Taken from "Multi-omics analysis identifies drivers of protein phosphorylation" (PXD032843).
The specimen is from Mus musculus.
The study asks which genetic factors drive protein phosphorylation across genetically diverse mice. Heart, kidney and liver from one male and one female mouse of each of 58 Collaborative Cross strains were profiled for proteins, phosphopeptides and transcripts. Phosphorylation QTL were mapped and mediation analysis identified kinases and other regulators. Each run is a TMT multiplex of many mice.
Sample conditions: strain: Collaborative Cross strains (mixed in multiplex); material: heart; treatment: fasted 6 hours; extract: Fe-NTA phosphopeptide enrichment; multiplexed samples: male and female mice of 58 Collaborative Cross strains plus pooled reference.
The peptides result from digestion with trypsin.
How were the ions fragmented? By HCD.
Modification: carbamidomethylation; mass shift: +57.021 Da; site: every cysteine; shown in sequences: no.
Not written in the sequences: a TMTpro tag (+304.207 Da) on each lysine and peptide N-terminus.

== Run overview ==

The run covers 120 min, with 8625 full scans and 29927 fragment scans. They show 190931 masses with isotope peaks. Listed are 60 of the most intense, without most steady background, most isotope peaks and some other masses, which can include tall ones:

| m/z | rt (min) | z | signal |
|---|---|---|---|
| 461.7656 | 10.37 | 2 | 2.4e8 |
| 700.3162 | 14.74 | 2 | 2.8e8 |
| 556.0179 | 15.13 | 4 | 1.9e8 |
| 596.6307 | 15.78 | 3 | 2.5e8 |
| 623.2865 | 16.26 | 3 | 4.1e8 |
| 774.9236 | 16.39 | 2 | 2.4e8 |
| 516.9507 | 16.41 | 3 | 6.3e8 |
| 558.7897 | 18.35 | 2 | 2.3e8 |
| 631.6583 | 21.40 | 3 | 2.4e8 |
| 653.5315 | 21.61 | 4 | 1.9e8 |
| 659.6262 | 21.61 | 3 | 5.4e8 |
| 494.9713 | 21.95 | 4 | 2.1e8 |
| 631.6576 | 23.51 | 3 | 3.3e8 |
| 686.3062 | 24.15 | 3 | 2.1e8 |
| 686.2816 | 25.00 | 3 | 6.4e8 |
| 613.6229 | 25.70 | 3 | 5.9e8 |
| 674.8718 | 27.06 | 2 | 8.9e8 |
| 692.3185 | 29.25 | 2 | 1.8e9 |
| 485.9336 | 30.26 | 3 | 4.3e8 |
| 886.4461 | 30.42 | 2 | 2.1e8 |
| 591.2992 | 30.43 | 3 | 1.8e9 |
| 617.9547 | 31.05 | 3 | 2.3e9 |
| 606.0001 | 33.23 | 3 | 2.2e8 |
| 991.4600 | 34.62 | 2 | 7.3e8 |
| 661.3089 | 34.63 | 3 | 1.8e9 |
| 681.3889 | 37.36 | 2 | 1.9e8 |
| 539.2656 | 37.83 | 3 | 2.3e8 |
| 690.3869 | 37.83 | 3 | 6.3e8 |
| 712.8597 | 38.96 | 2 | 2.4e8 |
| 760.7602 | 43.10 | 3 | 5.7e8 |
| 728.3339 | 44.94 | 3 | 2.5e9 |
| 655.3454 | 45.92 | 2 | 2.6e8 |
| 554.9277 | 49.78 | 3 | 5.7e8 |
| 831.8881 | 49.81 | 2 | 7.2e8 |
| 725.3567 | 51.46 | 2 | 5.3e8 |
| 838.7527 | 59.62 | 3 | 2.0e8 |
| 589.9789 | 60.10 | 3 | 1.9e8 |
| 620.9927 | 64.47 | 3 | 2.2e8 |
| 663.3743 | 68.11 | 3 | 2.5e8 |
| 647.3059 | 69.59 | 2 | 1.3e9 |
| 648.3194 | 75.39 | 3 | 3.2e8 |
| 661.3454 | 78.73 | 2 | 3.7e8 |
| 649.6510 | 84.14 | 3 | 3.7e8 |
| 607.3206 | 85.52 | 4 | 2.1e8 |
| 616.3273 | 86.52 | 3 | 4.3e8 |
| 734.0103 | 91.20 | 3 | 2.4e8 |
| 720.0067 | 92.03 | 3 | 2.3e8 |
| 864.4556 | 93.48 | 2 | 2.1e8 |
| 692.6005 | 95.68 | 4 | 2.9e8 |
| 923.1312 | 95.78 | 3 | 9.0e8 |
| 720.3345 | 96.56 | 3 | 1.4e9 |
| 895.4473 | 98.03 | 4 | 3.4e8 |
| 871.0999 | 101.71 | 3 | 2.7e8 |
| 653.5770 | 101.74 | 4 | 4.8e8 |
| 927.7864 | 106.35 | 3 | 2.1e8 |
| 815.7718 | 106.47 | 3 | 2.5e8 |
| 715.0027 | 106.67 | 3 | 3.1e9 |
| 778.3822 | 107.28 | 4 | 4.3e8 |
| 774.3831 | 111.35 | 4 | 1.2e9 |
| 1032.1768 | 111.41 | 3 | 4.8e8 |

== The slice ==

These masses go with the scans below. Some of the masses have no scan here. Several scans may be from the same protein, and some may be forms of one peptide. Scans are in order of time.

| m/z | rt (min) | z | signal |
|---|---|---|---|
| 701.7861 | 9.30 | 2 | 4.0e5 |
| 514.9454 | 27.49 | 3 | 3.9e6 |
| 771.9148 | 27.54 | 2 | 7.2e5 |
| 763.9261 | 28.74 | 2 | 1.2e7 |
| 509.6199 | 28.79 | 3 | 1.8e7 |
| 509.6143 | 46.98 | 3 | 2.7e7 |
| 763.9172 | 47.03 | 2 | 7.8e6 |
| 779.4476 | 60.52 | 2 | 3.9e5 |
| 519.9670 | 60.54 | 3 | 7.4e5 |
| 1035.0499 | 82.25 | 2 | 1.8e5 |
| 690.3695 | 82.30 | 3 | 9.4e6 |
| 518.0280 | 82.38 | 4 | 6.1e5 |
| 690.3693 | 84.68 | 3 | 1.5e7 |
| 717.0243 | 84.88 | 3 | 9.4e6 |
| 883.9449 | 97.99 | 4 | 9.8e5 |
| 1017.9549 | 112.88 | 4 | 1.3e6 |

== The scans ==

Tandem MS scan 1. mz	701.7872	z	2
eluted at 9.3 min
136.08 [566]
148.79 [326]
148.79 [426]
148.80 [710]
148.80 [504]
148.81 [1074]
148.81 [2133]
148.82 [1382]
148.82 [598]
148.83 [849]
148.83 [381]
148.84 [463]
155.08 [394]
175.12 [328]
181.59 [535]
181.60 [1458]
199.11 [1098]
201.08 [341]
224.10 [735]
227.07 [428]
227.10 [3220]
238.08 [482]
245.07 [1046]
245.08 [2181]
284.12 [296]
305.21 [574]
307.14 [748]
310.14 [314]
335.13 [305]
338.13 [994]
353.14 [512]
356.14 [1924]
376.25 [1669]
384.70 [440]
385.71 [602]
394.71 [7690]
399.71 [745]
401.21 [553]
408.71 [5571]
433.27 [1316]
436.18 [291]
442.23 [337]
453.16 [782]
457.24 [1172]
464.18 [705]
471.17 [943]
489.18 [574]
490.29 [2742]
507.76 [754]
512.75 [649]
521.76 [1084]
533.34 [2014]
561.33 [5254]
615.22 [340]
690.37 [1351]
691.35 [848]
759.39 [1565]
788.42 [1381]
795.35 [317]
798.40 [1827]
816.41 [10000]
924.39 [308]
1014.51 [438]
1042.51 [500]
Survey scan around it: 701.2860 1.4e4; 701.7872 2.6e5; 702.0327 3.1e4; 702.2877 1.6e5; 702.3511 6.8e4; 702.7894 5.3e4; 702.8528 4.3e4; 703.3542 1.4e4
Sequence: AGGAES[Phospho]GPEED [0.99]
Source protein: Synaptopodin 2-like protein (Synpo2l, Q8BWB1)
Matched peaks:
* 489.18 = y4
* 376.25 = b1
* 433.27 = b2
* 490.29 = b3
* 561.33 = b4
* 690.37 = b5
* 245.08 = y2-H2O
* 471.17 = y4-H2O
* 615.22 = y6-H3PO4
* 759.39 = b6-H3PO4
* 816.41 = b7-H3PO4
* 1042.51 = b9-H3PO4
* 533.34 = a4
* 284.12 = GPE internal
* 338.13 = PEE-H2O internal
* 356.14 = PEE internal
* 305.21 = intact tag

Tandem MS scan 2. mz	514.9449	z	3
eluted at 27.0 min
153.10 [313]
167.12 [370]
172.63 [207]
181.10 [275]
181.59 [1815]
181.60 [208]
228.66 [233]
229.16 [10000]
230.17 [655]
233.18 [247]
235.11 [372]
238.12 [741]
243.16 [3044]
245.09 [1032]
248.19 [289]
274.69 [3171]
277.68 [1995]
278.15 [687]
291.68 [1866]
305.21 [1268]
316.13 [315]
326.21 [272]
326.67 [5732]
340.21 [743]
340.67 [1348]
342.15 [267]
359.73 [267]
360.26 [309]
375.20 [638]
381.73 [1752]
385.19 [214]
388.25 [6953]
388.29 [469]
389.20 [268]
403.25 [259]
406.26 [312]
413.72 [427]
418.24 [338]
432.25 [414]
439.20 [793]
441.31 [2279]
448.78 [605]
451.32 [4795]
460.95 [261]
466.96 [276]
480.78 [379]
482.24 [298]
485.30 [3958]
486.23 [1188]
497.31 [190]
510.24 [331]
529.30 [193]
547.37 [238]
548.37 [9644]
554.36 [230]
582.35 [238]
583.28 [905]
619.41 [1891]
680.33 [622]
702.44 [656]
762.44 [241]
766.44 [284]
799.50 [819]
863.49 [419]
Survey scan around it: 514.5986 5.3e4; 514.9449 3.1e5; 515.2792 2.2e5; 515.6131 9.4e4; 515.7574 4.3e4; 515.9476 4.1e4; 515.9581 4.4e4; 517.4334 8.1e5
Sequence: T[Phospho]PPPM[Oxidation]APK [0.99]
Source protein: Synaptopodin 2-like protein (Synpo2l, Q8BWB1)
Matched peaks:
* 451.32 = y1
* 548.37 = y2
* 274.69 = y2++
* 619.41 = y3
* 766.44 = y4
* 863.49 = y5
* 432.25 = y5++
* 480.78 = y6++
* 529.30 = y7++
* 486.23 = b1
* 583.28 = b2
* 680.33 = b3
* 702.44 = y4-CH4SO
* 799.50 = y5-CH4SO
* 448.78 = y6-CH4SO++
* 497.31 = y7-CH4SO++
* 485.30 = b2-H3PO4
* 582.35 = b3-H3PO4
* 316.13 = PM[Oxidation]A internal
* 342.15 = PPM[Oxidation] internal
* 439.20 = PPPM[Oxidation] internal
* 510.24 = PPPM[Oxidation]A internal
* 305.21 = intact tag

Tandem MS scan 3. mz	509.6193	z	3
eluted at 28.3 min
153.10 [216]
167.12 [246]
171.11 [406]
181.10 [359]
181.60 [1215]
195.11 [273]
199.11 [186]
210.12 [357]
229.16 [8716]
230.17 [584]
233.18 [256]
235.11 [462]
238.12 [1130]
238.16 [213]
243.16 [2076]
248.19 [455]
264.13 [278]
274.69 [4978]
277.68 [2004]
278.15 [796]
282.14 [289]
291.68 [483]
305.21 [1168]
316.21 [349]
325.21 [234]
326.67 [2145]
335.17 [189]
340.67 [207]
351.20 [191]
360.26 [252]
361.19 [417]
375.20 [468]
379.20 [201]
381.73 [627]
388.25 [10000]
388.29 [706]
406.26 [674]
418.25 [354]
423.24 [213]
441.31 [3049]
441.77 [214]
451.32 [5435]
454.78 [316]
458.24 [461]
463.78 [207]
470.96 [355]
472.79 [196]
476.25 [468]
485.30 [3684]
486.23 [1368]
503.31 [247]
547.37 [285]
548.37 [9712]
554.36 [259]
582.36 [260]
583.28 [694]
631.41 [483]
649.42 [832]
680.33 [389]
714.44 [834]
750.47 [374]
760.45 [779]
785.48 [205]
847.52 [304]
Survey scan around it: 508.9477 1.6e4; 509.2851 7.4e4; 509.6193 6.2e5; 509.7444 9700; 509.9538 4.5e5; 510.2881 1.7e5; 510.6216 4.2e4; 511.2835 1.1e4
Sequence: T[Phospho]PPPTTPK [0.99]
Source protein: Synaptopodin 2-like protein (Synpo2l, Q8BWB1)
Matched peaks:
* 451.32 = y1
* 548.37 = y2
* 274.69 = y2++
* 649.42 = y3
* 325.21 = y3++
* 750.47 = y4
* 847.52 = y5
* 472.79 = y6++
* 486.23 = b1
* 583.28 = b2
* 680.33 = b3
* 631.41 = y3-H2O
* 316.21 = y3-H2O++
* 463.78 = y6-H2O++
* 485.30 = b2-H3PO4
* 582.36 = b3-H3PO4
* 305.21 = intact tag

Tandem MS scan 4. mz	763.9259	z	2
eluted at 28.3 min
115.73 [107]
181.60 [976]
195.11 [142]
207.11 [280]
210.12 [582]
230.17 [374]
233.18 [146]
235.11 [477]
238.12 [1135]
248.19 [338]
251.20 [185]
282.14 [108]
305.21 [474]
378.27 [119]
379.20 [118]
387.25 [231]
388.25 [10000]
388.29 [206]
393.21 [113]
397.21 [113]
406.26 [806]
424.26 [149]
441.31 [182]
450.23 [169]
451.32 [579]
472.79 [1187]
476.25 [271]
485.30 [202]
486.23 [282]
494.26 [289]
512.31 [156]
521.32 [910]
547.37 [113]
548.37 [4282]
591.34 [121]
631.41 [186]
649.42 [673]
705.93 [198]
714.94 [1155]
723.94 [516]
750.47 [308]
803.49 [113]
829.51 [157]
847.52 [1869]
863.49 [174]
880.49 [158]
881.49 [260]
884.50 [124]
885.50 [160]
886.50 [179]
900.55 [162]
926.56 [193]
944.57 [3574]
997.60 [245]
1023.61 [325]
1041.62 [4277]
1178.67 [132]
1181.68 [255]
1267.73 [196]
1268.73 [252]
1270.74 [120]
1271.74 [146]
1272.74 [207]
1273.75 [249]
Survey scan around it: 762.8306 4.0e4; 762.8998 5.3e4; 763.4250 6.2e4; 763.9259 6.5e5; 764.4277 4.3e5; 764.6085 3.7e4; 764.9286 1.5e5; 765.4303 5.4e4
The same neutral mass as scan 3, at another charge and at about the same time. The peaks in common include scan 3's b1, y1, y2, y3, y4, y5 and y6++.
Sequence: T[Phospho]PPPTTPK [0.99]
Source protein: Synaptopodin 2-like protein (Synpo2l, Q8BWB1)
Matched peaks:
* 451.32 = y1
* 548.37 = y2
* 649.42 = y3
* 750.47 = y4
* 847.52 = y5
* 424.26 = y5++
* 944.57 = y6
* 472.79 = y6++
* 1041.62 = y7
* 521.32 = y7++
* 486.23 = b1
* 631.41 = y3-H2O
* 829.51 = y5-H2O
* 926.56 = y6-H2O
* 1023.61 = y7-H2O
* 512.31 = y7-H2O++
* 485.30 = b2-H3PO4
* 714.94 = parent-H3PO4++
* 195.11 = PP internal
* 393.21 = PPPT internal
* 397.21 = PPTT internal
* 494.26 = PPPTT internal
* 305.21 = intact tag

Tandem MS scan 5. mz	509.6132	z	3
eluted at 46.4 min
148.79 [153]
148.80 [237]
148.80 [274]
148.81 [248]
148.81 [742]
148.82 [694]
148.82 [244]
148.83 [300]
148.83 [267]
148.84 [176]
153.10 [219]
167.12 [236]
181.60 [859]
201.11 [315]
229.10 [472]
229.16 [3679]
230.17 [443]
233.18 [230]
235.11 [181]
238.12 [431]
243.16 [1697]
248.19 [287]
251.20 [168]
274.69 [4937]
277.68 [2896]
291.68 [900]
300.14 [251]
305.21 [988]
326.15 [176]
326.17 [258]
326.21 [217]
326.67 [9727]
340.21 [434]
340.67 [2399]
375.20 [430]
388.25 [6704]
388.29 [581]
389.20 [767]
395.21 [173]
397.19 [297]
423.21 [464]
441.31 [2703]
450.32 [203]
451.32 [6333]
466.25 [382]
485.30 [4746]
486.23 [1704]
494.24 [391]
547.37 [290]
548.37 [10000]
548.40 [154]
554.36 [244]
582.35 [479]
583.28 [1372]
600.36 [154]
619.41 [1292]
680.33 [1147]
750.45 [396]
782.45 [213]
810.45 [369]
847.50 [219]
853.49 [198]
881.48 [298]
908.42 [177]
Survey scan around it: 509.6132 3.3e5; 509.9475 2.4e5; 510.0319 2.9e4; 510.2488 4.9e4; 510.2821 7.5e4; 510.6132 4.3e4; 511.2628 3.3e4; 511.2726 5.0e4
Relative to scan 2, this peptide measures about 16.00 Da lighter. Recurring here: scan 2's b1, b2, b3, y1, y2, y2++ and y3. Shifted by that mass: that scan's y4 to 750.45, y5 to 847.50.
Sequence: T[Phospho]PPPMAPK [0.99]
Source protein: Synaptopodin 2-like protein (Synpo2l, Q8BWB1)
Matched peaks:
* 451.32 = y1
* 548.37 = y2
* 274.69 = y2++
* 619.41 = y3
* 750.45 = y4
* 847.50 = y5
* 486.23 = b1
* 583.28 = b2
* 680.33 = b3
* 908.42 = b5
* 485.30 = b2-H3PO4
* 582.35 = b3-H3PO4
* 810.45 = b5-H3PO4
* 881.48 = b6-H3PO4
* 201.11 = PM-CO internal
* 229.10 = PM internal
* 300.14 = PMA internal
* 326.15 = PPM internal
* 397.19 = PPMA internal
* 423.21 = PPPM internal
* 494.24 = PPPMA internal
* 305.21 = intact tag

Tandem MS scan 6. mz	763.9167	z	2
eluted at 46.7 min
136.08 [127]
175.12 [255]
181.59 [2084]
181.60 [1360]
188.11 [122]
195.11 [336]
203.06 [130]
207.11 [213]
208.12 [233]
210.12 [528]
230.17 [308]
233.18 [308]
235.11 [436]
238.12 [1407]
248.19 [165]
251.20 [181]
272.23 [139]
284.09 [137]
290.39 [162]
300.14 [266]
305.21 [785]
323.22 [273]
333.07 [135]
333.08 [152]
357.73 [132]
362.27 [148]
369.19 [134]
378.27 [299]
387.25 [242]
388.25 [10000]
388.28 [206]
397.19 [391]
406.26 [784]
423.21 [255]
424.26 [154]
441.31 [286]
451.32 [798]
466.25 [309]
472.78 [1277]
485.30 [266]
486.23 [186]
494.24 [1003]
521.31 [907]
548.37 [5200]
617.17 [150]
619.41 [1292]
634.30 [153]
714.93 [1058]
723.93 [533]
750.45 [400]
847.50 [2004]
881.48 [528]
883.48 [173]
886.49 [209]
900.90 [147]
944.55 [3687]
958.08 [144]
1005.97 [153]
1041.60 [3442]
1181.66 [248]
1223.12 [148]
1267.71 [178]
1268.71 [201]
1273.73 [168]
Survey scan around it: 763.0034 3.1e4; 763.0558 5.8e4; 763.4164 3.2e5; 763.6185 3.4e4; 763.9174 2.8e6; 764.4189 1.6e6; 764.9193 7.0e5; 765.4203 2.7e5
Same neutral mass as scan 5, in a different charge state and at about the same time. The peaks in common include scan 5's b1, y1, y2, y3, y4 and y5.
Sequence: T[Phospho]PPPMAPK [0.99]
Source protein: Synaptopodin 2-like protein (Synpo2l, Q8BWB1)
Matched peaks:
* 451.32 = y1
* 548.37 = y2
* 619.41 = y3
* 750.45 = y4
* 847.50 = y5
* 424.26 = y5++
* 944.55 = y6
* 472.78 = y6++
* 1041.60 = y7
* 521.31 = y7++
* 486.23 = b1
* 485.30 = b2-H3PO4
* 881.48 = b6-H3PO4
* 714.93 = parent-H3PO4++
* 195.11 = PP internal
* 300.14 = PMA internal
* 397.19 = PPMA internal
* 423.21 = PPPM internal
* 494.24 = PPPMA internal
* 305.21 = intact tag

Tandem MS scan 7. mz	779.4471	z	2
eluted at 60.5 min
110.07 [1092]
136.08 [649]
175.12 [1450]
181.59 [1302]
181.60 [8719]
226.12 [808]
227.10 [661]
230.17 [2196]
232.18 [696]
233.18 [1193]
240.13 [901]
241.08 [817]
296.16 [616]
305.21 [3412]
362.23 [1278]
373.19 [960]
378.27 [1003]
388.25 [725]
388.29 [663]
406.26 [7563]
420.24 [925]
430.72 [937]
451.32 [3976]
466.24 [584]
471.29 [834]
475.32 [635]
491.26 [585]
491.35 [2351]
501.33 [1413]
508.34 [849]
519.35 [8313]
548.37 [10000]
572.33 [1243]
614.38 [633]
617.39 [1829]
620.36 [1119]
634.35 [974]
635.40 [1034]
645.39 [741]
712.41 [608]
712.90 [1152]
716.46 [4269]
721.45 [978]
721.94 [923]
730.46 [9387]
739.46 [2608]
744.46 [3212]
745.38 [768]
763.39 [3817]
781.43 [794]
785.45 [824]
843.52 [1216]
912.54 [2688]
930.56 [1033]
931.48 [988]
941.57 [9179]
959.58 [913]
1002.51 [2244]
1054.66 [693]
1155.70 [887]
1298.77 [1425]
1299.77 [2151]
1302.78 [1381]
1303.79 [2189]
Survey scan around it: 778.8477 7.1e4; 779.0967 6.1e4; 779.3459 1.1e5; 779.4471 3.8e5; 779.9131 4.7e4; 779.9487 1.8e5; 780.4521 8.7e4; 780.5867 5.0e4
Sequence: TLPQVS[Phospho]PK [0.99]
Source protein: Synaptopodin 2-like protein (Synpo2l, Q8BWB1)
Matched peaks:
* 451.32 = y1
* 548.37 = y2
* 406.26 = b1
* 519.35 = b2
* 744.46 = b4
* 843.52 = b5
* 617.39 = y3-H3PO4
* 716.46 = y4-H3PO4
* 941.57 = y6-H3PO4
* 471.29 = y6-H3PO4++
* 1054.66 = y7-H3PO4
* 501.33 = b2-H2O
* 912.54 = b6-H3PO4
* 378.27 = a1
* 491.35 = a2
* 730.46 = parent-H3PO4++
* 226.12 = PQ internal
* 305.21 = intact tag

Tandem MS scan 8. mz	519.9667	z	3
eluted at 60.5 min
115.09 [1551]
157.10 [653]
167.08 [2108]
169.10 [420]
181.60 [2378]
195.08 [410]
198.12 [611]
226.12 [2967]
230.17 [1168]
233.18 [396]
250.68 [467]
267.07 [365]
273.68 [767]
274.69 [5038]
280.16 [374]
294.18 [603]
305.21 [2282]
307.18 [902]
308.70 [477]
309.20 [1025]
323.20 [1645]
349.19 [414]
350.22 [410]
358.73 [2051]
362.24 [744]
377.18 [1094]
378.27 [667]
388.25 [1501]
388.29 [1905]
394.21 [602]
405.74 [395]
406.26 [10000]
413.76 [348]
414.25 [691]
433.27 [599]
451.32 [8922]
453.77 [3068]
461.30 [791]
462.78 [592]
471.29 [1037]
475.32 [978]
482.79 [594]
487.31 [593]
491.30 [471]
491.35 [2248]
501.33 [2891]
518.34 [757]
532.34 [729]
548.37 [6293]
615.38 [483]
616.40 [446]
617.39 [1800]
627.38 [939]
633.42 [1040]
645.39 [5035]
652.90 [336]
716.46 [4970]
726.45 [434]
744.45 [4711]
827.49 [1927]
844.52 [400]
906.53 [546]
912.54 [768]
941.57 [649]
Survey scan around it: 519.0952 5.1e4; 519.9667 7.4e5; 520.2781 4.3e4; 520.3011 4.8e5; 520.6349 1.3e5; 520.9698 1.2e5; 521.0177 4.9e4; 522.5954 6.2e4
Same neutral mass as scan 7, in a different charge state and at about the same time. Recurring here: that scan's b1, b4, y1 and y2.
Sequence: TLPQVS[Phospho]PK [0.99]
Source protein: Synaptopodin 2-like protein (Synpo2l, Q8BWB1)
Matched peaks:
* 451.32 = y1
* 548.37 = y2
* 274.69 = y2++
* 406.26 = b1
* 616.40 = b3
* 744.45 = b4
* 617.39 = y3-H3PO4
* 309.20 = y3-H3PO4++
* 349.19 = y3-H2O++
* 716.46 = y4-H3PO4
* 358.73 = y4-H3PO4++
* 844.52 = y5-H3PO4
* 941.57 = y6-H3PO4
* 471.29 = y6-H3PO4++
* 501.33 = b2-H2O
* 726.45 = b4-H2O
* 912.54 = b6-H3PO4
* 378.27 = a1
* 491.35 = a2
* 487.31 = parent-H3PO4+++
* 198.12 = PQ-CO internal
* 226.12 = PQ internal
* 267.07 = VS[Phospho] internal
* 305.21 = intact tag

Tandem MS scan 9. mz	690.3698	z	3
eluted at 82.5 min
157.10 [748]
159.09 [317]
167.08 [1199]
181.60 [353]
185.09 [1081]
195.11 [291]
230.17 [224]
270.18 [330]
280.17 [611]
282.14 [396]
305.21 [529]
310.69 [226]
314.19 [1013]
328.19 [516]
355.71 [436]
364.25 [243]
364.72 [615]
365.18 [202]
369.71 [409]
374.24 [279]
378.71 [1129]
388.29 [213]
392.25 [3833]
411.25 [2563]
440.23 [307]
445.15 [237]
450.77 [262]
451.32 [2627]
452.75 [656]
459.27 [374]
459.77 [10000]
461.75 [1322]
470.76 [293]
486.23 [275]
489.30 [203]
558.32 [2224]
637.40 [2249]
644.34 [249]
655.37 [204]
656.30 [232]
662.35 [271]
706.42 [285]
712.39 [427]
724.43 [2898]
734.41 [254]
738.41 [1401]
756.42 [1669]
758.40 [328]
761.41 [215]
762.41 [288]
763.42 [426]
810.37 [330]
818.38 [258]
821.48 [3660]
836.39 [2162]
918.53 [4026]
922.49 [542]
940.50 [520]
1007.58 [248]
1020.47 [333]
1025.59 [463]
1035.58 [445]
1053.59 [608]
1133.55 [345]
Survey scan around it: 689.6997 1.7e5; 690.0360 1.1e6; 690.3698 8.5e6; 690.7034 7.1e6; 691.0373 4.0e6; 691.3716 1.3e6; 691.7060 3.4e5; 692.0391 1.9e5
Sequence: SPS[Phospho]PTPSLPPSWK [0.99]
Source protein: Synaptopodin 2-like protein (Synpo2l, Q8BWB1)
Matched peaks:
* 451.32 = y1
* 637.40 = y2
* 724.43 = y3
* 821.48 = y4
* 411.25 = y4++
* 918.53 = y5
* 459.77 = y5++
* 392.25 = b1
* 489.30 = b2
* 656.30 = b3
* 310.69 = y2-NH3++
* 706.42 = y3-H2O
* 450.77 = y5-H2O++
* 558.32 = b3-H3PO4
* 655.37 = b4-H3PO4
* 756.42 = b5-H3PO4
* 836.39 = b5-H2O
* 940.50 = b7-H3PO4
* 1020.47 = b7-H2O
* 1053.59 = b8-H3PO4
* 1133.55 = b8-H2O
* 364.25 = a1
* 157.10 = PS-CO internal
* 167.08 = PS-H2O internal
* 185.09 = PS internal
* 195.11 = PP internal
* 282.14 = PPS internal
* 159.09 = Imm-W
* 305.21 = intact tag

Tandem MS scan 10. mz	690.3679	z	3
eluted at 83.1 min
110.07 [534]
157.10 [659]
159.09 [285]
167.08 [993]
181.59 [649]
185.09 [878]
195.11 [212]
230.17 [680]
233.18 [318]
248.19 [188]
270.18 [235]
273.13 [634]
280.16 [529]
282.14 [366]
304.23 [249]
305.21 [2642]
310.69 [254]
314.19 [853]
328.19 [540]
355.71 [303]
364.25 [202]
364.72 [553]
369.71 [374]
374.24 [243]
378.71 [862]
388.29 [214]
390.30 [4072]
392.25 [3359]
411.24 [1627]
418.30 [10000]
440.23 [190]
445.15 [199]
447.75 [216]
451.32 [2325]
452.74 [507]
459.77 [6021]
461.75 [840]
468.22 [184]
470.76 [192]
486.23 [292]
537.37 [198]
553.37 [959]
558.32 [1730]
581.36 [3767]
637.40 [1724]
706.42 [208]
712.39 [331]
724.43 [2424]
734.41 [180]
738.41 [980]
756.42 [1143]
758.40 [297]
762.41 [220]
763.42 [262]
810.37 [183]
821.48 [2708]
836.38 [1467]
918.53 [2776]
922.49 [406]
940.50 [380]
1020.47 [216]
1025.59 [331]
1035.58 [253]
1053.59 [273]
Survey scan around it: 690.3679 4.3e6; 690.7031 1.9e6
The same precursor as scan 9. Recurring here: scan 9's b1, y1, y2, y3, y4, y4++, y5 and y5++.
Sequence: SPS[Phospho]PTPSLPPSWK [0.98]
Source protein: Synaptopodin 2-like protein (Synpo2l, Q8BWB1)
Matched peaks:
* 451.32 = y1
* 637.40 = y2
* 724.43 = y3
* 821.48 = y4
* 411.24 = y4++
* 918.53 = y5
* 459.77 = y5++
* 392.25 = b1
* 310.69 = y2-NH3++
* 706.42 = y3-H2O
* 558.32 = b3-H3PO4
* 756.42 = b5-H3PO4
* 836.38 = b5-H2O
* 940.50 = b7-H3PO4
* 1020.47 = b7-H2O
* 1053.59 = b8-H3PO4
* 364.25 = a1
* 157.10 = PS-CO internal
* 167.08 = PS-H2O internal
* 185.09 = PS internal
* 195.11 = PP internal
* 282.14 = PPS internal
* 468.22 = PPSW internal
* 159.09 = Imm-W
* 305.21 = intact tag

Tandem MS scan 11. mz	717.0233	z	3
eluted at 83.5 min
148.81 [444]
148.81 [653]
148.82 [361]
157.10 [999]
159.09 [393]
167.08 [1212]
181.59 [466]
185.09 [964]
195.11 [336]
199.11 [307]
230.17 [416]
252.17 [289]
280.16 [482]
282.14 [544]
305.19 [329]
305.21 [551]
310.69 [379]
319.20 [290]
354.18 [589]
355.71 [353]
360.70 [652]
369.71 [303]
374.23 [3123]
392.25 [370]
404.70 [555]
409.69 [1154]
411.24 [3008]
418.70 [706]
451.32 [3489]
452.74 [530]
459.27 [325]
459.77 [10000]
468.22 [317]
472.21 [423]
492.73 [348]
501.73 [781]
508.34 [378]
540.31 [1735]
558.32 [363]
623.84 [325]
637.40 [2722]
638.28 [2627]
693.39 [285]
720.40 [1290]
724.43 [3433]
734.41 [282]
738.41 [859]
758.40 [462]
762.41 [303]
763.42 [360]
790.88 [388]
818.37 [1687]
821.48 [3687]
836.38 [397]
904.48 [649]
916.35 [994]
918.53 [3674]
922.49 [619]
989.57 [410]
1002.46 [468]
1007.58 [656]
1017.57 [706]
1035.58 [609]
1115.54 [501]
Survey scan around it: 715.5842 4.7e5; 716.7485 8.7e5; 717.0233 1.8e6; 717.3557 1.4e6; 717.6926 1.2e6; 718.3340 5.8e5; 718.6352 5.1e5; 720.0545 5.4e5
Against scan 9, this peptide measures about 79.96 Da heavier. Recurring here: that scan's y1, y2, y3, y4, y4++, y5 and y5++. Moved by the same mass: that scan's b1 to 472.21.
Sequence: S[Phospho]PS[Phospho]PTPSLPPSWK [0.75]; alternatively S[Phospho]PSPT[Phospho]PSLPPSWK [0.20]
Source protein: Synaptopodin 2-like protein (Synpo2l, Q8BWB1)
Matched peaks (first sequence):
* 451.32 = y1
* 637.40 = y2
* 319.20 = y2++
* 724.43 = y3
* 821.48 = y4
* 411.24 = y4++
* 918.53 = y5
* 459.77 = y5++
* 472.21 = b1
* 310.69 = y2-NH3++
* 638.28 = b3-H3PO4
* 836.38 = b5-H3PO4
* 916.35 = b5-H2O
* 157.10 = PS-CO internal
* 167.08 = PS-H2O internal
* 185.09 = PS internal
* 195.11 = PP internal
* 199.11 = PT internal
* 282.14 = PPS internal
* 468.22 = PPSW internal
* 159.09 = Imm-W
* 305.21 = intact tag

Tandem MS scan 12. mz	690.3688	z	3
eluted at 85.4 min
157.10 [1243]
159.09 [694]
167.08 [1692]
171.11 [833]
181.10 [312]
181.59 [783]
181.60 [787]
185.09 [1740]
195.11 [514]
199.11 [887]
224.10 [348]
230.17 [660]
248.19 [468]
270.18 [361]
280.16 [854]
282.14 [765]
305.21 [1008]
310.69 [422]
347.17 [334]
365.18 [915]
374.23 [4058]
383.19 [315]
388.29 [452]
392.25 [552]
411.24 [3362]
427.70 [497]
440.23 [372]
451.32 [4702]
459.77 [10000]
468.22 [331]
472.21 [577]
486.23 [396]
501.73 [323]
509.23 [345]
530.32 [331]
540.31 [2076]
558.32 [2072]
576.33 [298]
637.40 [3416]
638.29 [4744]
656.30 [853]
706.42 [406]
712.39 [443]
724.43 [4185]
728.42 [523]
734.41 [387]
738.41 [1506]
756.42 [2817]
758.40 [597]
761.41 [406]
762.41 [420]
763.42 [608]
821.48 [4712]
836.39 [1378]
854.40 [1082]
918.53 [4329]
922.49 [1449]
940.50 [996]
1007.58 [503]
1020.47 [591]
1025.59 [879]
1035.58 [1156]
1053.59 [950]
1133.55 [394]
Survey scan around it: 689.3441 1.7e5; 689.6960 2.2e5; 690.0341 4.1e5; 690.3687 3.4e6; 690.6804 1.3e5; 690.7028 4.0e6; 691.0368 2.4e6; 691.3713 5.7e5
Same precursor as scan 10, but 2 min later. A modification may sit on another residue here, which would move the fragments between the two sites. The peaks in common include that scan's y1, y2, y3, y4, y4++, y5 and y5++.
Sequence: S[Phospho]PSPTPSLPPSWK [0.95]
Source protein: Synaptopodin 2-like protein (Synpo2l, Q8BWB1)
Matched peaks:
* 451.32 = y1
* 637.40 = y2
* 724.43 = y3
* 821.48 = y4
* 411.24 = y4++
* 918.53 = y5
* 459.77 = y5++
* 472.21 = b1
* 656.30 = b3
* 854.40 = b5
* 310.69 = y2-NH3++
* 706.42 = y3-H2O
* 558.32 = b3-H3PO4
* 638.29 = b3-H2O
* 756.42 = b5-H3PO4
* 836.39 = b5-H2O
* 940.50 = b7-H3PO4
* 1020.47 = b7-H2O
* 1053.59 = b8-H3PO4
* 1133.55 = b8-H2O
* 157.10 = PS-CO internal
* 167.08 = PS-H2O internal
* 171.11 = PT-CO internal
* 181.10 = PT-H2O internal
* 185.09 = PS internal
* 195.11 = PP internal
* 199.11 = PT internal
* 282.14 = PSP internal
* 383.19 = PSPT internal
* 468.22 = PPSW internal
* 159.09 = Imm-W
* 305.21 = intact tag

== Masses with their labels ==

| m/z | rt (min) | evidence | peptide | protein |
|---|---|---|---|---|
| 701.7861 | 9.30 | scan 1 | AGGAES[Phospho]GPEED | Synpo2l |
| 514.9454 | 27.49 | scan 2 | T[Phospho]PPPM[Oxidation]APK | Synpo2l |
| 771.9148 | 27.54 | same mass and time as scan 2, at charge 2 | T[Phospho]PPPM[Oxidation]APK | Synpo2l |
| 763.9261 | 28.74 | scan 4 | T[Phospho]PPPTTPK | Synpo2l |
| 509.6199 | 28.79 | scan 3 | T[Phospho]PPPTTPK | Synpo2l |
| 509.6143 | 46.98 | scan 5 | T[Phospho]PPPMAPK | Synpo2l |
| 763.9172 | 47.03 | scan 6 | T[Phospho]PPPMAPK | Synpo2l |
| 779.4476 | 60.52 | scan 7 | TLPQVS[Phospho]PK | Synpo2l |
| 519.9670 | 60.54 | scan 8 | TLPQVS[Phospho]PK | Synpo2l |
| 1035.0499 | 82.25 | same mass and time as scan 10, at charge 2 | SPS[Phospho]PTPSLPPSWK | Synpo2l |
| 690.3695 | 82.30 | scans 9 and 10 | SPS[Phospho]PTPSLPPSWK | Synpo2l |
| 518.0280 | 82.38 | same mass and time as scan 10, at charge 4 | SPS[Phospho]PTPSLPPSWK | Synpo2l |
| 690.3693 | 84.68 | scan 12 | S[Phospho]PSPTPSLPPSWK | Synpo2l |
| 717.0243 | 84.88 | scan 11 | S[Phospho]PS[Phospho]PTPSLPPSWK (site uncertain) | Synpo2l |
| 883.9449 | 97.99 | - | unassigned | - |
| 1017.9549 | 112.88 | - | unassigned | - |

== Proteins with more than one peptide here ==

- Scans 1, 2, 3, 4, 5, 6, 7, 8, 9, 10, 11 and 12: 5 peptides of Synaptopodin 2-like protein (Synpo2l, Q8BWB1). These scans cover residues 662-672, 694-717 and 787-799 of its 975 residues.